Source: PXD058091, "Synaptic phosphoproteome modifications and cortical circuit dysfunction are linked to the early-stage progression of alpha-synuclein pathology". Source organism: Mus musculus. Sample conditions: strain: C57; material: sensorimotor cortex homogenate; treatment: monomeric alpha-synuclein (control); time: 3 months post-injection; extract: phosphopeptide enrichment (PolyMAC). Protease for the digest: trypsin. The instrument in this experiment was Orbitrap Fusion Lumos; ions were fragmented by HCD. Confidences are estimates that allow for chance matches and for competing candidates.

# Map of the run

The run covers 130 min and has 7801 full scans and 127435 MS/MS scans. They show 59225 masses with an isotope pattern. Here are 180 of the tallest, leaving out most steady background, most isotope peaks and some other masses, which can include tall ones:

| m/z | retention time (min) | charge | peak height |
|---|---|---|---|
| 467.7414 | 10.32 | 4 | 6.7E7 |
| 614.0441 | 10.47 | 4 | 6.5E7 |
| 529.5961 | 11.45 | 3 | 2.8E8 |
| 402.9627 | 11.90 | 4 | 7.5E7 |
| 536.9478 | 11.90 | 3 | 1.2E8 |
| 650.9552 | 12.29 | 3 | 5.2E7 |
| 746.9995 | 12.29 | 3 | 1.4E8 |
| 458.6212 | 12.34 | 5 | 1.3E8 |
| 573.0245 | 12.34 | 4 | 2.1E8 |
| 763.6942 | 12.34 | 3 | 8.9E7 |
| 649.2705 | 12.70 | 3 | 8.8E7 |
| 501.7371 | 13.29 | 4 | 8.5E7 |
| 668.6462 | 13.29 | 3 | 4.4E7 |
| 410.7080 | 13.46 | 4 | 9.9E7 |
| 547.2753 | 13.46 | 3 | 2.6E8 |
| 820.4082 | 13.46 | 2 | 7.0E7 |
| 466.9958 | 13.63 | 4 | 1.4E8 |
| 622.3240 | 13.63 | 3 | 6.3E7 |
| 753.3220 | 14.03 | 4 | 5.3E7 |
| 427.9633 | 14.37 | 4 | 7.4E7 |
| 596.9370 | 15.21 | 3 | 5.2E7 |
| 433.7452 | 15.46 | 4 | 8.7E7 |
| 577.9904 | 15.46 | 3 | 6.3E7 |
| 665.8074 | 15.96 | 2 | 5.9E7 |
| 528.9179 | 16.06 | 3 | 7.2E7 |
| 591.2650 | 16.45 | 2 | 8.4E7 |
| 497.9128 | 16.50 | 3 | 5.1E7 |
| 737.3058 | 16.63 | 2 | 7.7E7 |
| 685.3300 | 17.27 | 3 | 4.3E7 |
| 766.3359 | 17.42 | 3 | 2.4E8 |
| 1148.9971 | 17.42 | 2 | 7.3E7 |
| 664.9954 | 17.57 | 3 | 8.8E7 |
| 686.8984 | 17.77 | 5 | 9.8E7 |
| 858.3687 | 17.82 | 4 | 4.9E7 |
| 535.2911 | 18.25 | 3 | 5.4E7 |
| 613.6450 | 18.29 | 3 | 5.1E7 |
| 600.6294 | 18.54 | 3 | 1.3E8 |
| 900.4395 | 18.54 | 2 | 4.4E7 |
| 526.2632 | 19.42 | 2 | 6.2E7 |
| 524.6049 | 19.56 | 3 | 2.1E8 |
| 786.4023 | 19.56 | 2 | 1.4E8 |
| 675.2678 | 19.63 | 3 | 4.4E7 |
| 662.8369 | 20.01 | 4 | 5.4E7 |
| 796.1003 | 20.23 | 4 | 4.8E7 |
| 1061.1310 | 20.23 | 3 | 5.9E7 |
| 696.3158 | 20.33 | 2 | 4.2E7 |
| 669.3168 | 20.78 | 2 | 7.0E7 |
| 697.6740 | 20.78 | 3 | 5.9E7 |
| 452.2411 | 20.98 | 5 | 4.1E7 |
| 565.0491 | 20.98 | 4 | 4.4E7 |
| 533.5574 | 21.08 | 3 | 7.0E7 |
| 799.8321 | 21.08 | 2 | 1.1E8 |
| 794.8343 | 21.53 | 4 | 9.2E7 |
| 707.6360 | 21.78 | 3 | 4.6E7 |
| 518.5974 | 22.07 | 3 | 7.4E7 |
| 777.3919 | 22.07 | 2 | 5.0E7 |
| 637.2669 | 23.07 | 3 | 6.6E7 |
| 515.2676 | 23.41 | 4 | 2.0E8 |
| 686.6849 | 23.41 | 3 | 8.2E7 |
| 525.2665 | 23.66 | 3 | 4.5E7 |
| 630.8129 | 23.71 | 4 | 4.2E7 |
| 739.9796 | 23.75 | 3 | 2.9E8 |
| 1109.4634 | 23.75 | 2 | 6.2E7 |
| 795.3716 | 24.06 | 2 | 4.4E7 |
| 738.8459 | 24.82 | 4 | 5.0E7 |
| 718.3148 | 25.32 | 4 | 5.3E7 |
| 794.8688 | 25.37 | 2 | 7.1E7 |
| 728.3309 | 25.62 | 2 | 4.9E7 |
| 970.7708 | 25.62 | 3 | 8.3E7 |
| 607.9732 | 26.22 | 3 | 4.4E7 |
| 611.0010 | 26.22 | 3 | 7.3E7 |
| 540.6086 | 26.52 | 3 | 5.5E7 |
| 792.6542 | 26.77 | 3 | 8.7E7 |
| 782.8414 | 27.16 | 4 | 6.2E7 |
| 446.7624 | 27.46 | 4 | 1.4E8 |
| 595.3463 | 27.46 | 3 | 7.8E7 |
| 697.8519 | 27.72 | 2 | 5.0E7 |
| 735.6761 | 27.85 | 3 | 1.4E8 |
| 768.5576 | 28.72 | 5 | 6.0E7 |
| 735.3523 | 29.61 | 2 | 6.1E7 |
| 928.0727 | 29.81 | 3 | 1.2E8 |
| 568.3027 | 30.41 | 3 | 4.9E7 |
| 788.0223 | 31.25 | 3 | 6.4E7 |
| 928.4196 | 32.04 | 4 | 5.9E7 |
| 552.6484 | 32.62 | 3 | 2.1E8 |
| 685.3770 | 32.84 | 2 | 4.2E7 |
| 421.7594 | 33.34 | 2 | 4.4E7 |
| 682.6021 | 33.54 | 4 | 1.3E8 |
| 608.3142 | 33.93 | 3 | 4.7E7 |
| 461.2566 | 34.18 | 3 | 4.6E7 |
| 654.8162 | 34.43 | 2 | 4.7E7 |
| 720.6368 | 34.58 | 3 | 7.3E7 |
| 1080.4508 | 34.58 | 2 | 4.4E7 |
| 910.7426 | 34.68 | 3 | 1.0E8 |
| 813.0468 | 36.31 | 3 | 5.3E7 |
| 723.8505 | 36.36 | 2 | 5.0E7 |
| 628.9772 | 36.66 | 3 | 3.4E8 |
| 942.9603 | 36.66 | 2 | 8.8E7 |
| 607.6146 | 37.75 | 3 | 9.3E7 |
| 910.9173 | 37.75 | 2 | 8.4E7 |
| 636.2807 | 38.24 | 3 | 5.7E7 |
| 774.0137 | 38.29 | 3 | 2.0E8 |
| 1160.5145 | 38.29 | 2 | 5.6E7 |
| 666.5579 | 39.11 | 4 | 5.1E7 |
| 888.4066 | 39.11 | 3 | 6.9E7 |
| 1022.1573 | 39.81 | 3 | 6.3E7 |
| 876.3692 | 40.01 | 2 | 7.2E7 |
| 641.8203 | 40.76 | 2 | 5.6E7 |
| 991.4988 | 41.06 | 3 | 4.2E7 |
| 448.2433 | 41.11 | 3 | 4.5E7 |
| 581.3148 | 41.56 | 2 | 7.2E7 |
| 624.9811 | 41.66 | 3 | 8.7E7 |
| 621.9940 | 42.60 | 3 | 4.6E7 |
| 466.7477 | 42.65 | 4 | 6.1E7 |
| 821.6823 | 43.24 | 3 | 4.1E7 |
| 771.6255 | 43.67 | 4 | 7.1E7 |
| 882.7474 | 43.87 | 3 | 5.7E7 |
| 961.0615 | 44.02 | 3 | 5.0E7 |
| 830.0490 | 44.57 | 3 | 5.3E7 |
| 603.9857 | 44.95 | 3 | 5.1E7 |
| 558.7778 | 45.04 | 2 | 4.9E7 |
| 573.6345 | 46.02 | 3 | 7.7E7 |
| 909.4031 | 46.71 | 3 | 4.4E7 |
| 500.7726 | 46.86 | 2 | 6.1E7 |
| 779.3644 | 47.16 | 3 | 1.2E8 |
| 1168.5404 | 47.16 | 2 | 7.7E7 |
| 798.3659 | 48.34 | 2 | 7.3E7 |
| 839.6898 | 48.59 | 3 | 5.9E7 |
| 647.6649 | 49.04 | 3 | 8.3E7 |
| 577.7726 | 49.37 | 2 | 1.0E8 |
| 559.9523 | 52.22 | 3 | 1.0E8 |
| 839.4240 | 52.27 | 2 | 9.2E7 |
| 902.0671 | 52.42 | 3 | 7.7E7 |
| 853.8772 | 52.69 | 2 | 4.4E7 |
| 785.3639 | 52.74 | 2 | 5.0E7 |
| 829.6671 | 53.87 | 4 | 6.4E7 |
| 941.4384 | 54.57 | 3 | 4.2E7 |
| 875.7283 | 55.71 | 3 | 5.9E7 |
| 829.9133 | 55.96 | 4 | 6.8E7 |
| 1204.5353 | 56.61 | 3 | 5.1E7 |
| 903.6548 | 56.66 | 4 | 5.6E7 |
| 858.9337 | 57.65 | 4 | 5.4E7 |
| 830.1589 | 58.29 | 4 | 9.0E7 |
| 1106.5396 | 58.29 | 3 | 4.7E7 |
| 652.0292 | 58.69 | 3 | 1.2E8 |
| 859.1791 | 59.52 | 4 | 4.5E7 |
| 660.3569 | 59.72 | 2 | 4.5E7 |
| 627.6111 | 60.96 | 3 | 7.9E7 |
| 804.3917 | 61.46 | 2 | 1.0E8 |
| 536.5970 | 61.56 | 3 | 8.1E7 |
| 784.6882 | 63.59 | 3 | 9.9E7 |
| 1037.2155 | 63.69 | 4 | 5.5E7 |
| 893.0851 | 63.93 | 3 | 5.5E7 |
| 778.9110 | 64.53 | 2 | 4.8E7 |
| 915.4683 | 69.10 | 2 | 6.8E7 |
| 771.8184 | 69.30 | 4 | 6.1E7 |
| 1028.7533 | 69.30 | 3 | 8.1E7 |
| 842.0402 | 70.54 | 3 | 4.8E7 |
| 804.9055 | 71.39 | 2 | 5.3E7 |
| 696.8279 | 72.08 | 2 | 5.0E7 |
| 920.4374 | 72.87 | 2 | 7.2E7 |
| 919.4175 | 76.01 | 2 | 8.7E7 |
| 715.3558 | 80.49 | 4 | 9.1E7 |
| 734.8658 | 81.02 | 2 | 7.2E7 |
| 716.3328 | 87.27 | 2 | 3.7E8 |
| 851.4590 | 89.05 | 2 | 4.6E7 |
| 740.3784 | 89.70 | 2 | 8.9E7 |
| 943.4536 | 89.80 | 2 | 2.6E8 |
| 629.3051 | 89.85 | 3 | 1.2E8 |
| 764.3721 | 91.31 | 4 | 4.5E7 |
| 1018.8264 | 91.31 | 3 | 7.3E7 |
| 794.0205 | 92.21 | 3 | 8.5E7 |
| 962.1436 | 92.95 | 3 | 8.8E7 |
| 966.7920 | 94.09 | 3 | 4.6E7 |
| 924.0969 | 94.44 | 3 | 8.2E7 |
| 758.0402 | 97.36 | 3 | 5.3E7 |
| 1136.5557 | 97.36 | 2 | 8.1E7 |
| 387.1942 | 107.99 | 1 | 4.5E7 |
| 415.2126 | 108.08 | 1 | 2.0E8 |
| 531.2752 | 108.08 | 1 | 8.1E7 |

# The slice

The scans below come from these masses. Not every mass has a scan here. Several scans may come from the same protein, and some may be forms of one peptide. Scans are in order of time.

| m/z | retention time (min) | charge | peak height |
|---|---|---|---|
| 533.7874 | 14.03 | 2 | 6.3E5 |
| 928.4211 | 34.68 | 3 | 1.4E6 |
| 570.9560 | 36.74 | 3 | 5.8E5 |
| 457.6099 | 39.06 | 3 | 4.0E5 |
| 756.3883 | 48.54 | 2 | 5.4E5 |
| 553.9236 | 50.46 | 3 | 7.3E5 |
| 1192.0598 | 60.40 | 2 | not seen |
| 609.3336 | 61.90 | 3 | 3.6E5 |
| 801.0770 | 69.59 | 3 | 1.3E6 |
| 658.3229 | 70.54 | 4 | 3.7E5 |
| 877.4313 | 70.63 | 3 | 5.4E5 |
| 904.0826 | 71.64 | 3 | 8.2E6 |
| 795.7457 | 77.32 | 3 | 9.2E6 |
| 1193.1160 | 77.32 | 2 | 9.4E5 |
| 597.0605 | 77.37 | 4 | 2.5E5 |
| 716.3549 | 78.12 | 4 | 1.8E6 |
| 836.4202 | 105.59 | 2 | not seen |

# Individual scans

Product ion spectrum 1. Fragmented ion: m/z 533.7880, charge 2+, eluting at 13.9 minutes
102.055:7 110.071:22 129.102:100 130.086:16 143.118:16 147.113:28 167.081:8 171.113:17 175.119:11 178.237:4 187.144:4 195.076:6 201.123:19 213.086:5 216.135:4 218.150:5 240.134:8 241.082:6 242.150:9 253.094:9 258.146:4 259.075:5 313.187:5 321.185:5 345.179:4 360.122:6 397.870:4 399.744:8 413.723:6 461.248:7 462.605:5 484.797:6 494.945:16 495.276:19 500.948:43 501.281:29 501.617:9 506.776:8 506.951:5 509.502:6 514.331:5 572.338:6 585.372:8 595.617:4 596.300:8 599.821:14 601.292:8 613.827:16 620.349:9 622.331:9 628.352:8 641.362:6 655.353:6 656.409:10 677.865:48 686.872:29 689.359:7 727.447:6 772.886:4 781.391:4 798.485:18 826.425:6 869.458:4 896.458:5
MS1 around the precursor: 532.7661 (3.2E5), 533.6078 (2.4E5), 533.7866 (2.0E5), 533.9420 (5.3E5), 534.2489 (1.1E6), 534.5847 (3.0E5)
Fragment matches:
* 147.113 = y1 +K
* 896.458 = y9
* 171.113 = b2 +AV
* 242.150 = b3 +A
* 313.187 = b4 +A
* 129.102 = y1-H2O
* 130.086 = y1-NH3
* 514.331 = y5-H3PO4
* 585.372 = y6-H3PO4
* 656.409 = y7-H3PO4
* 727.447 = y8-H3PO4
* 798.485 = y9-H3PO4
* 399.744 = y9-H3PO4^2+
* 143.118 = a2
* 484.797 = precursor-H3PO4^2+
Best candidate: AVAAAAGS(ph)LKK, probability 0.99

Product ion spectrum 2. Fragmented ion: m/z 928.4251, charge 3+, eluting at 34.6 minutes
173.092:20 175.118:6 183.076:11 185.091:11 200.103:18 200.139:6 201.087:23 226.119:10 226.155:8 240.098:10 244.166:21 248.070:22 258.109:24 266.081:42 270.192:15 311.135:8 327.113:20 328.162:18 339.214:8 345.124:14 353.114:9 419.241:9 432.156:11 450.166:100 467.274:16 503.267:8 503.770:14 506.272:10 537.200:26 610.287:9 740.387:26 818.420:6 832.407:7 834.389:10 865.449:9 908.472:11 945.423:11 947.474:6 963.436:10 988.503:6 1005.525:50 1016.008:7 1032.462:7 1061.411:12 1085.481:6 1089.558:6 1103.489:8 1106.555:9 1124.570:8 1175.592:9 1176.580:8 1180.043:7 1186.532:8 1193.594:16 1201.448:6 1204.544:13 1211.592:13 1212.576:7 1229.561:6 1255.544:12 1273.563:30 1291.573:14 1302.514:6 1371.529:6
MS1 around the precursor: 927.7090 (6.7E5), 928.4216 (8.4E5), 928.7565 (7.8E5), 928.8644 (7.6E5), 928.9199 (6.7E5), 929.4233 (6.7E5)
Fragment matches:
* 175.118 = y1 +R
* 419.241 = y3 +PF
* 506.272 = y4 +S
* 740.387 = y6 +PH
* 908.472 = y8 +PA
* 1005.525 = y9 +P
* 503.267 = y9^2+
* 1186.532 = y10 +T(ph)
* 200.103 = b2 +AQ
* 328.162 = b3 +Q
* 988.503 = y9-NH3
* 183.076 = b2-NH3
* 311.135 = b3-NH3
* 610.287 = b6-NH3
Best candidate: AQQVAEQQSQQEQGGT(ph)PPAPHSPFR, probability 0.75; else AQQVAEQQS(ph)QQEQGGTPPAPHSPFR, probability 0.15
The fragments leave the site open.

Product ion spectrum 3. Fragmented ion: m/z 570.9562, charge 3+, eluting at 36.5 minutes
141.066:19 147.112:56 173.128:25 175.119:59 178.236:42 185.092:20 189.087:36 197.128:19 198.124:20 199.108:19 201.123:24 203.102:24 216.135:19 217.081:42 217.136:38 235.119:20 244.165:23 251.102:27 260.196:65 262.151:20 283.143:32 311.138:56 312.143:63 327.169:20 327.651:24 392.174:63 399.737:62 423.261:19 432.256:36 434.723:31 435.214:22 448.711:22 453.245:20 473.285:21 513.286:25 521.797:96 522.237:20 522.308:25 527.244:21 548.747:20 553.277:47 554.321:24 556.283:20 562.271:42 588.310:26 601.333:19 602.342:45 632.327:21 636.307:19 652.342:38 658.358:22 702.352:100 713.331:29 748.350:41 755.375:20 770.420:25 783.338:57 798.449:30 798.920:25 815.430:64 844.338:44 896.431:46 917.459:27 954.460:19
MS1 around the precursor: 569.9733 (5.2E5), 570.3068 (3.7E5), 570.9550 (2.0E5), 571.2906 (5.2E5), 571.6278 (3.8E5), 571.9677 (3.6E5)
Fragment matches:
* 175.119 = y1 +R
* 473.285 = y4 +LQG
* 588.310 = y5 +D
* 702.352 = y6 +N
* 815.430 = y7 +I
* 327.651 = b6^2+
* 783.338 = b7 +E
* 392.174 = b7^2+
* 896.431 = b8 +I
* 448.711 = b8^2+
* 562.271 = b10^2+ +IN
* 553.277 = b10-H2O^2+
Best candidate: DRTHGSEIINDLQGR, probability 0.99

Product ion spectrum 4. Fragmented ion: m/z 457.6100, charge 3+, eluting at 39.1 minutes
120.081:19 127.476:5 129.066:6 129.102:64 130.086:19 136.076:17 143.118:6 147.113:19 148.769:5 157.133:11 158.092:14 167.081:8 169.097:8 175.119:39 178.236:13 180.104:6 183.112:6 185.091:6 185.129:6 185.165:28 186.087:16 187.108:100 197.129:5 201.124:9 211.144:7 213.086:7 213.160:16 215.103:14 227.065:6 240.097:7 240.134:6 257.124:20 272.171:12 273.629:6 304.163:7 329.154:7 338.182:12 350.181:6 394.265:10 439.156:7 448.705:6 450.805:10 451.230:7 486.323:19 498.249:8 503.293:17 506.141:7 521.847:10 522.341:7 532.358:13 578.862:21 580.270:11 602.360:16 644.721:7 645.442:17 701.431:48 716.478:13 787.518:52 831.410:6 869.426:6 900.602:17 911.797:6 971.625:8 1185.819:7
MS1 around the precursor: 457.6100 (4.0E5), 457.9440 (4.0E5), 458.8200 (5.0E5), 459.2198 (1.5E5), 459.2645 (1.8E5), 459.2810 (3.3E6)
Fragment matches:
* 175.119 = y1 +R
* 532.358 = y4 +KTK
* 645.442 = y5 +I
* 716.478 = y6 +A
* 787.518 = y7 +A
* 394.265 = y7^2+
* 900.602 = y8 +I
* 450.805 = y8^2+
* 971.625 = y9 +A
* 486.323 = y9^2+
* 521.847 = y10^2+ +A
* 578.862 = y11^2+ +N
* 215.103 = b2 +DV
* 158.092 = y1-NH3
* 187.108 = a2
* 257.124 = internal NAA
Best candidate: DVNAAIAAIKTKR, probability 0.99

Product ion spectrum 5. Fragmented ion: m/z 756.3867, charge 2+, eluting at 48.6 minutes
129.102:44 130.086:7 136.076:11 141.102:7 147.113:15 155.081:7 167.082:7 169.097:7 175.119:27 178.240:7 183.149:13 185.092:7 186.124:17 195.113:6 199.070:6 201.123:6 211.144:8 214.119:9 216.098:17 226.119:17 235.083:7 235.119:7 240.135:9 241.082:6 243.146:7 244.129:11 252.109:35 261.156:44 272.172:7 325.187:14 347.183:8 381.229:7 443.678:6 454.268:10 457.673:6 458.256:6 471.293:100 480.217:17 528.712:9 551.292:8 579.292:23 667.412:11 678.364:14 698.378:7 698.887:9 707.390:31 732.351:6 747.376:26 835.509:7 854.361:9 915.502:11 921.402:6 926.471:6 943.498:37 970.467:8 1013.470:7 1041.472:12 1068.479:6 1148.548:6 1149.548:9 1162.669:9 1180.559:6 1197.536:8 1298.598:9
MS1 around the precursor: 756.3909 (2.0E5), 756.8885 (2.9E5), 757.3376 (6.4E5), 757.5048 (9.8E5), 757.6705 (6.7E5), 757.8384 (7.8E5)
Fragment matches:
* 147.113 = y1 +K
* 261.156 = y2 +N
* 471.293 = y4 +PI
* 667.412 = y6 +PV
* 252.109 = b2 +HN
* 480.217 = b4 +LD
* 579.292 = b5 +V
* 678.364 = b6 +V
* 1041.472 = b9 +S(ph)PV
* 129.102 = y1-H2O
* 130.086 = y1-NH3
* 243.146 = y2-H2O
* 244.129 = y2-NH3
* 454.268 = y4-NH3
* 835.509 = y8-H3PO4
* 1162.669 = y11-H3PO4
* 235.083 = b2-NH3
* 347.183 = b3-H2O
* 943.498 = b9-H3PO4
* 551.292 = a5
* 707.390 = precursor-H3PO4^2+
* 747.376 = precursor-H2O^2+
* 183.149 = internal PI-CO
* 211.144 = internal PI
* 325.187 = internal PIN
Best candidate: HNLDVVS(ph)PVPINK, probability 0.99

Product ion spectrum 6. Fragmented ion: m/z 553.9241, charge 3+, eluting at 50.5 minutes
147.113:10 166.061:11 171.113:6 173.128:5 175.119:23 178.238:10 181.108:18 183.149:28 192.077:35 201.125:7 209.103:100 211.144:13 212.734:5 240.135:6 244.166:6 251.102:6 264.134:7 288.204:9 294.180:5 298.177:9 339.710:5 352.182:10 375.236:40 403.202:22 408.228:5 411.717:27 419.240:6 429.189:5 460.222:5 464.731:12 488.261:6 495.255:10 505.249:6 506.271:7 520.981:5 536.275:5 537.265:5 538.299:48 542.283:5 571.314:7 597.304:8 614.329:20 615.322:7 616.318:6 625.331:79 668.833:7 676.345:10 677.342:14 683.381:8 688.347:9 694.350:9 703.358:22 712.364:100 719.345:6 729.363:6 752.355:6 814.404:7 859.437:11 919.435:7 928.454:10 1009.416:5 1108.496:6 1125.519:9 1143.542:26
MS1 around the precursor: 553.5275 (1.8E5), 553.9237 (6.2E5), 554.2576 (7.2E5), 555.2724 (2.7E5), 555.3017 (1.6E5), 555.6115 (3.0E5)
Fragment matches:
* 175.119 = y1 +R
* 288.204 = y2 +I
* 375.236 = y3 +S
* 538.299 = y4 +Y
* 625.331 = y5 +S
* 712.364 = y6 +S
* 859.437 = y7 +F
* 209.103 = b2 +AH
* 419.240 = b4 +PL
* 506.271 = b5 +S
* 694.350 = y6-H2O
* 928.454 = y8-H3PO4
* 464.731 = y8-H3PO4^2+
* 1143.542 = y10-H3PO4
* 677.342 = y12-H3PO4^2+
* 488.261 = b5-H2O
* 616.318 = b6-H2O
* 703.358 = b7-H3PO4
* 352.182 = b7-H3PO4^2+
* 181.108 = a2
* 173.128 = internal LS-CO
* 183.149 = internal PL-CO
* 201.125 = internal LS
* 211.144 = internal PL
* 251.102 = internal SY
* 298.177 = internal PLS
Best candidate: AHPLSQS(ph)FSSYSIR, probability 0.98

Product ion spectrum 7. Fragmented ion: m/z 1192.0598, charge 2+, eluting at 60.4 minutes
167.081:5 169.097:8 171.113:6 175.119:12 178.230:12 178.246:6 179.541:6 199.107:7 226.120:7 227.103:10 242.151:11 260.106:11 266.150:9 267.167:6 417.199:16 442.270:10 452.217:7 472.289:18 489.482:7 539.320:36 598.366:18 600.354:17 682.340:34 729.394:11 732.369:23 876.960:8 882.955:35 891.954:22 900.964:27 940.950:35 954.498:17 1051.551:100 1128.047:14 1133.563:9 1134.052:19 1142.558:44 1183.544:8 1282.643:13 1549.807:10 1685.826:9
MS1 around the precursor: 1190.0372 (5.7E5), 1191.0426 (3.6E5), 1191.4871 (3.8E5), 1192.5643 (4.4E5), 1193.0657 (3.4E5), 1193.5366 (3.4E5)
Fragment matches:
* 175.119 = y1 +R
* 472.289 = y4 +PSL
* 600.354 = y6 +GA
* 729.394 = y7 +E
* 954.498 = y10 +PGA
* 1051.551 = y11 +P
* 1282.643 = y14 +GSS
* 1549.807 = y17 +PGL
* 900.964 = y20^2+ +PPG
* 260.106 = b2 +VC(cam)
* 891.954 = y20-H2O^2+
* 1685.826 = b19-H3PO4
* 1183.544 = precursor-NH3^2+
* 169.097 = internal AP
* 171.113 = internal GL
* 226.120 = internal PGA
* 452.217 = internal PPGAE
Best candidate: VC(cam)VGS(ph)PPGPGLGSSPPGAEGAPSLR, probability 0.85; else other, probability 0.15

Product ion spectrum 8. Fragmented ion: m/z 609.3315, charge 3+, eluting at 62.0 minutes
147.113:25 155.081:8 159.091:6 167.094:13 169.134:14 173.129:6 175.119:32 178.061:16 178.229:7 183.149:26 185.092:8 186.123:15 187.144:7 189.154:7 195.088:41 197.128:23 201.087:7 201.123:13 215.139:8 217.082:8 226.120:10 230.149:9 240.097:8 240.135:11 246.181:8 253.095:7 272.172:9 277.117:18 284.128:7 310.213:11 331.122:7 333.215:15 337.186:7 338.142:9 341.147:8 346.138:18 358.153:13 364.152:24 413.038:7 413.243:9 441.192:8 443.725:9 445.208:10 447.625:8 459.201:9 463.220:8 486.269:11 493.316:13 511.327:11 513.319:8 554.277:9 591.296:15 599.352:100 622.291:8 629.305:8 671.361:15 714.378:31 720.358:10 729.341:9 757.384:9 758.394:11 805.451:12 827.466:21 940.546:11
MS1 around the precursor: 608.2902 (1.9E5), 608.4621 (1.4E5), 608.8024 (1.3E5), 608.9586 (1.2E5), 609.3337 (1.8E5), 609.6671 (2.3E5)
Fragment matches:
* 175.119 = y1 +R
* 599.352 = y5
* 714.378 = y6 +D
* 827.466 = y7 +I
* 940.546 = y8 +I
* 195.088 = b2 +GH
* 358.153 = b3 +Y
* 459.201 = b4 +T
* 629.305 = b6 +IG
* 443.725 = b8^2+ +KE
* 441.192 = b4-H2O
* 554.277 = b5-H2O
* 167.094 = a2
* 310.213 = internal PVL
Best candidate: GHYTIGKEIIDPVLDR, probability 0.99

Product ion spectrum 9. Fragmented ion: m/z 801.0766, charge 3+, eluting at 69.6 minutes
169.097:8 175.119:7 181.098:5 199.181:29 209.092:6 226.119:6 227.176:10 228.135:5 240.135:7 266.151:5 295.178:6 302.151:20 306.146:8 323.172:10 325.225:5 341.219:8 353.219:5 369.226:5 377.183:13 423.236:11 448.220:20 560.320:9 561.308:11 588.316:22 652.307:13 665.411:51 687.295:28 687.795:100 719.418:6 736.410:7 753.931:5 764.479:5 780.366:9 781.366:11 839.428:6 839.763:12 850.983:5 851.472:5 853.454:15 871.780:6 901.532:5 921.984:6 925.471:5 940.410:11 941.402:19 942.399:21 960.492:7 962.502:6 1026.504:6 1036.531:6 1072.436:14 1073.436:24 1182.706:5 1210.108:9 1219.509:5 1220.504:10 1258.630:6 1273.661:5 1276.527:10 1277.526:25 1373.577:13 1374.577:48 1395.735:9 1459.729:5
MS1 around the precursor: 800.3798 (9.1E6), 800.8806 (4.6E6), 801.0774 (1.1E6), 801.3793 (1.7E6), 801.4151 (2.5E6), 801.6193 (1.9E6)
Fragment matches:
* 175.119 = y1 +R
* 1026.504 = y9
* 227.176 = b2 +II
* 341.219 = b3 +N
* 736.410 = y7-CH4SO
* 962.502 = y9-CH4SO
* 1459.729 = y14-H3PO4
* 925.471 = y18-H3PO4^2+
* 199.181 = a2
Best candidate: IINLGPVHPGPLS(ph)PEPQPM(ox)GVR, probability 0.90

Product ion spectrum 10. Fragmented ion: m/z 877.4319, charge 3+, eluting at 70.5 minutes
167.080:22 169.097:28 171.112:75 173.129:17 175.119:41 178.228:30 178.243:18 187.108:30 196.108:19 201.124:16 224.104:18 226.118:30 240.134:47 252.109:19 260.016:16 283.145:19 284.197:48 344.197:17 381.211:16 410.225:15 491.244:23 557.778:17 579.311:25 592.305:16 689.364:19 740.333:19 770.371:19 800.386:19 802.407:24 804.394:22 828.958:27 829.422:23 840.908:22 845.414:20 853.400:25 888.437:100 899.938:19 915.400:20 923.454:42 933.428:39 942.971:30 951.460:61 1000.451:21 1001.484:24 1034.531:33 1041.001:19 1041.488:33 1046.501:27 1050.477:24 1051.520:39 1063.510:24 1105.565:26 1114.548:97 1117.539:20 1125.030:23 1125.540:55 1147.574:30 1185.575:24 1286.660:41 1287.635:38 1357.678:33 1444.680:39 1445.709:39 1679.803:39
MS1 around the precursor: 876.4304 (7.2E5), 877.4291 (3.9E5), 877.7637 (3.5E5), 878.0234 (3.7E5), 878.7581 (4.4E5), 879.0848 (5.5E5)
Fragment matches:
* 175.119 = y1 +R
* 1114.548 = y9
* 557.778 = y9^2+
* 1185.575 = y10 +A
* 1357.678 = y12 +AT
* 1444.680 = y13 +S
* 888.437 = y16^2+ +PPH
* 1000.451 = y18^2+ +GS(ph)
* 171.112 = b2 +AV
* 284.197 = b3 +L
* 951.460 = y18-H3PO4^2+
* 1051.520 = y20-H3PO4^2+
* 1125.030 = y21-H3PO4^2+
* 1125.540 = y21-H3PO4^2+ isotope
Best candidate: AVLFTVGS(ph)PPHSATAPTC(cam)THMVLR, probability 0.90

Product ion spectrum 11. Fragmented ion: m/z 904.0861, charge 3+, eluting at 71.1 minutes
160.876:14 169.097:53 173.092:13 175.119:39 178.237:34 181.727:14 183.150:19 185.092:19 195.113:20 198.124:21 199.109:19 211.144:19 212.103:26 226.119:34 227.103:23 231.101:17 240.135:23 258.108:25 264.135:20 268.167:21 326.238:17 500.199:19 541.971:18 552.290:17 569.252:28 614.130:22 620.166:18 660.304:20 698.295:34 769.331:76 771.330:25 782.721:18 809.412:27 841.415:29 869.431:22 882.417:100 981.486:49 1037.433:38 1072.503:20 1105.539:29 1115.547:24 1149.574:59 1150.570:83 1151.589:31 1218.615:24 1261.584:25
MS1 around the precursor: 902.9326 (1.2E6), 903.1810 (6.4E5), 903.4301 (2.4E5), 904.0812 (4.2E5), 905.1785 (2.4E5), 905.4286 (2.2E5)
Fragment matches:
* 175.119 = y1 +R
* 569.252 = y4 +SC(cam)F
* 698.295 = y5 +E
* 769.331 = y6 +A
* 882.417 = y7 +L
* 981.486 = y8 +V
* 1149.574 = y10 +PA
* 268.167 = b3 +LGP
* 258.108 = internal AAD
* 1150.570 = y10 isotope
Best candidate: LGPPSS(ph)PSAADKEENPAVLAESC(cam)FR as its M+1 isotope, probability 0.60; else LGPPSSPS(ph)AADKEENPAVLAESC(cam)FR as its M+1 isotope, probability 0.15; else LGPPS(ph)SPSAADKEENPAVLAESC(cam)FR as its M+1 isotope, probability 0.10
The fragments leave the site open.

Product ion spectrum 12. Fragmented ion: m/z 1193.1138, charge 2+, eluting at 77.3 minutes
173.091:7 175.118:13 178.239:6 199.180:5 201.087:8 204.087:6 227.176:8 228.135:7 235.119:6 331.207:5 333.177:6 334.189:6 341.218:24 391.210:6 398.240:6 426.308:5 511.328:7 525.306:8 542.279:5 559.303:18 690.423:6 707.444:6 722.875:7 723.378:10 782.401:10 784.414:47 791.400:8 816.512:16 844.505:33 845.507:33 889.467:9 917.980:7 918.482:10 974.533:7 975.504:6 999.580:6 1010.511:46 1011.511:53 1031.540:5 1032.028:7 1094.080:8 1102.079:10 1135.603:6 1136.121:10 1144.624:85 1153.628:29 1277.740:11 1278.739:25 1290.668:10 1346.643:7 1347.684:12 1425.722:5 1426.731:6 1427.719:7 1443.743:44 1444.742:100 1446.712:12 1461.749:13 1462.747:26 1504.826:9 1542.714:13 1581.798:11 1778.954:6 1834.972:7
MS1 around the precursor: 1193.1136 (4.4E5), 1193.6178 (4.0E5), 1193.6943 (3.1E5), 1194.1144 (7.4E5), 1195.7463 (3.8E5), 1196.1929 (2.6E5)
Relative to scan 9, this peptide measures about 15.99 Da lighter. Shared peaks include that scan's b2, b3 and y1. Moved by the same mass: scan 9's y9 to 1010.511.
Fragment matches:
* 175.118 = y1 +R
* 331.207 = y3 +GV
* 559.303 = y5 +PM
* 784.414 = y7 +PQ
* 1010.511 = y9 +PE
* 227.176 = b2 +II
* 341.218 = b3 +N
* 511.328 = b5 +LG
* 707.444 = b7 +PV
* 844.505 = b8 +H
* 542.279 = y5-NH3
* 1443.743 = y14-H3PO4
* 690.423 = b7-NH3
* 1277.740 = b13-H3PO4
* 199.180 = a2
* 816.512 = a8
* 334.189 = internal PVH
* 391.210 = internal GPVH
* 398.240 = internal INLG
* 845.507 = b8 isotope
* 1011.511 = y9 isotope
Best candidate: IINLGPVHPGPLS(ph)PEPQPMGVR, probability 0.90

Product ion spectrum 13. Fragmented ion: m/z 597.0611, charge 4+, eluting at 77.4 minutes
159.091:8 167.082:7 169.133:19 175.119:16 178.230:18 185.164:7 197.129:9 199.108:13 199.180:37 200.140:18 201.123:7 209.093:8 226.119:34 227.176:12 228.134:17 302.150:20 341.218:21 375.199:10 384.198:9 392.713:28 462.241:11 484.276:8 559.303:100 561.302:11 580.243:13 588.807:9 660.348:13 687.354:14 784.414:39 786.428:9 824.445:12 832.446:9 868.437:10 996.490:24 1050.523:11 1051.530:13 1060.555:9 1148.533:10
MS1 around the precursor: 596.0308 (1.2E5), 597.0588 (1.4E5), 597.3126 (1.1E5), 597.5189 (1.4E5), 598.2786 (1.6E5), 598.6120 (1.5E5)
Same neutral mass as scan 12, in a different charge state and at about the same time. Shared peaks include scan 12's b2, b3, y1, y5 and y7.
Fragment matches:
* 175.119 = y1 +R
* 559.303 = y5
* 784.414 = y7 +PQ
* 392.713 = y7^2+
* 227.176 = b2 +II
* 341.218 = b3 +N
* 384.198 = y7-NH3^2+
* 199.180 = a2
* 169.133 = internal PV-CO
* 197.129 = internal PV
* 200.140 = internal IN-CO
* 226.119 = internal PQ
* 228.134 = internal IN
Best candidate: IINLGPVHPGPLS(ph)PEPQPMGVR, probability 0.90

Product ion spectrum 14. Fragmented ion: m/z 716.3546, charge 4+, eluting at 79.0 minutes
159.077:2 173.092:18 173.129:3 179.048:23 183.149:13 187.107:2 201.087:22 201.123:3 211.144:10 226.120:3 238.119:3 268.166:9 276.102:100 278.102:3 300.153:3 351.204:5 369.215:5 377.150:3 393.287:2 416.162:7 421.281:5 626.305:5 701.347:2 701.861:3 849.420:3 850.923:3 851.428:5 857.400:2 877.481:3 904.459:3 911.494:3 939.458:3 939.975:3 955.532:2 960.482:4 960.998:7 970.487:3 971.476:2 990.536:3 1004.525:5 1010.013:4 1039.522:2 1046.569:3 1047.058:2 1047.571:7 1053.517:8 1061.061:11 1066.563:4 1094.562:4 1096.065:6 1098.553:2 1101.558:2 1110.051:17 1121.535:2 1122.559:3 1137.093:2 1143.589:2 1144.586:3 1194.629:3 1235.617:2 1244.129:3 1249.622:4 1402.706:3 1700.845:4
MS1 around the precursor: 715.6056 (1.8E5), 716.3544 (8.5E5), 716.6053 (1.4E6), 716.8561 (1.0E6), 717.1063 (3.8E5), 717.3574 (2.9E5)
Fragment matches:
* 179.048 = y1 +C(cam)
* 276.102 = y2 +P
* 377.150 = y3 +T
* 939.975 = y16^2+
* 201.087 = b2 +AE
* 300.153 = b3 +V
* 1121.535 = b10
* 1249.622 = b11 +K
* 1053.517 = b18^2+
* 1110.051 = b19^2+ +L
* 416.162 = y4-H2O
* 626.305 = y6-H2O
* 1046.569 = y10-H2O
* 1700.845 = b15-H3PO4
* 850.923 = b15-H3PO4^2+
* 1004.525 = b18-H3PO4^2+
* 1061.061 = b19-H3PO4^2+
* 1194.629 = b22-H3PO4^2+
* 173.092 = a2
* 159.077 = internal GT
* 173.129 = internal SI-CO
* 183.149 = internal PL-CO
* 187.107 = internal VS
* 201.123 = internal SI
* 211.144 = internal PL
* 268.166 = internal PLG
* 369.215 = internal PLGT
* 421.281 = internal PPLL
* 851.428 = b15-H3PO4^2+ isotope
Best candidate: AEVSSSIYFHKPRES(ph)PPLLPLGTPC(cam), probability 0.90

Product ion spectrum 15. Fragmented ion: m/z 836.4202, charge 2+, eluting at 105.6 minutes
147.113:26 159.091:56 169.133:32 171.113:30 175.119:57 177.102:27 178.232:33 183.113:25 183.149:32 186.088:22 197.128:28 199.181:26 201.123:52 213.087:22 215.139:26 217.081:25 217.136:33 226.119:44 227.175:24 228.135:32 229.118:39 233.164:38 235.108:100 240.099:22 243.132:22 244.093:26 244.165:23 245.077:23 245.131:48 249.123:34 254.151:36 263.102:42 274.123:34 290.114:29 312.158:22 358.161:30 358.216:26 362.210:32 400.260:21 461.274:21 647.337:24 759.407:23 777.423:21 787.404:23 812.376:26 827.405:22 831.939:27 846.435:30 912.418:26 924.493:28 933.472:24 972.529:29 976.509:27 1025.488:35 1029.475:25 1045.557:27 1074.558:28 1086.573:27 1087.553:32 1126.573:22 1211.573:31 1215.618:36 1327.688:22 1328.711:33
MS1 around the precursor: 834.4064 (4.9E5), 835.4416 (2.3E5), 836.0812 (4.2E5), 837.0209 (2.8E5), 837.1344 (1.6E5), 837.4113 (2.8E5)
Fragment matches:
* 147.113 = y1 +K
* 912.418 = y7
* 1025.488 = y8 +L
* 1211.573 = y10 +AD
* 227.175 = b2 +LL
* 461.274 = b4 +SF
* 647.337 = b6 +AD
* 976.509 = b9-H2O
* 199.181 = a2
* 827.405 = precursor-H2O^2+
Best candidate: LLSFADLFSC(cam)EELK, probability 0.50; else other, probability 0.50

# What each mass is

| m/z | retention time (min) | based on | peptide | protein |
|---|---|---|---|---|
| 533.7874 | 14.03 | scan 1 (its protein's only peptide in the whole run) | AVAAAAGS(ph)LKK | Elfn1 (rests on one peptide) |
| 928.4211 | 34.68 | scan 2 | AQQVAEQQSQQEQGGT(ph)PPAPHSPFR (site uncertain) | Arhgap33 |
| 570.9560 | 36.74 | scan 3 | DRTHGSEIINDLQGR | Rock2 |
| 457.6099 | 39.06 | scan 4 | DVNAAIAAIKTKR | Tuba4a |
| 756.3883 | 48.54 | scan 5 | HNLDVVS(ph)PVPINK | Arhgap5 |
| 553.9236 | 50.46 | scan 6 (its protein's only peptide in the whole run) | AHPLSQS(ph)FSSYSIR | Tpd52l2 (rests on one peptide) |
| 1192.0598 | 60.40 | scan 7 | VC(cam)VGS(ph)PPGPGLGSSPPGAEGAPSLR | Ulk2 |
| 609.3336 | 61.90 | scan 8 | GHYTIGKEIIDPVLDR | Tuba4a |
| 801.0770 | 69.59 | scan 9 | IINLGPVHPGPLS(ph)PEPQPM(ox)GVR | Pip4p1 |
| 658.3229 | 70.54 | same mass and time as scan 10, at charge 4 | AVLFTVGS(ph)PPHSATAPTC(cam)THMVLR | Ulk2 |
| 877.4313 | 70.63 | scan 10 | AVLFTVGS(ph)PPHSATAPTC(cam)THMVLR | Ulk2 |
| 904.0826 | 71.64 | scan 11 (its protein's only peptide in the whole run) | LGPPSS(ph)PSAADKEENPAVLAESC(cam)FR as its M+1 isotope (site uncertain) | Efr3a (rests on one peptide) |
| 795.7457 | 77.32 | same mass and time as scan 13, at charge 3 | IINLGPVHPGPLS(ph)PEPQPMGVR | Pip4p1 |
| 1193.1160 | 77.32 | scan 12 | IINLGPVHPGPLS(ph)PEPQPMGVR | Pip4p1 |
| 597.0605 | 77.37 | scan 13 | IINLGPVHPGPLS(ph)PEPQPMGVR | Pip4p1 |
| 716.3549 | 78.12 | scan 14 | AEVSSSIYFHKPRES(ph)PPLLPLGTPC(cam) | Gpr37l1 |
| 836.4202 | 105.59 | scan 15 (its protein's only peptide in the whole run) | LLSFADLFSC(cam)EELK (uncertain) | Kbtbd2, if the peptide is right (rests on one peptide) |

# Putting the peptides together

- Scans 4 and 8: 2 peptides of Tubulin alpha-4A chain (Tuba4a, P68368). These scans cover residues 106-121 and 327-339 of its 448 residues.
- Scans 7 and 10: 2 peptides of Serine/threonine-protein kinase ULK2 (Ulk2, Q9QY01). These scans cover residues 723-746 and 768-792 of its 1037 residues.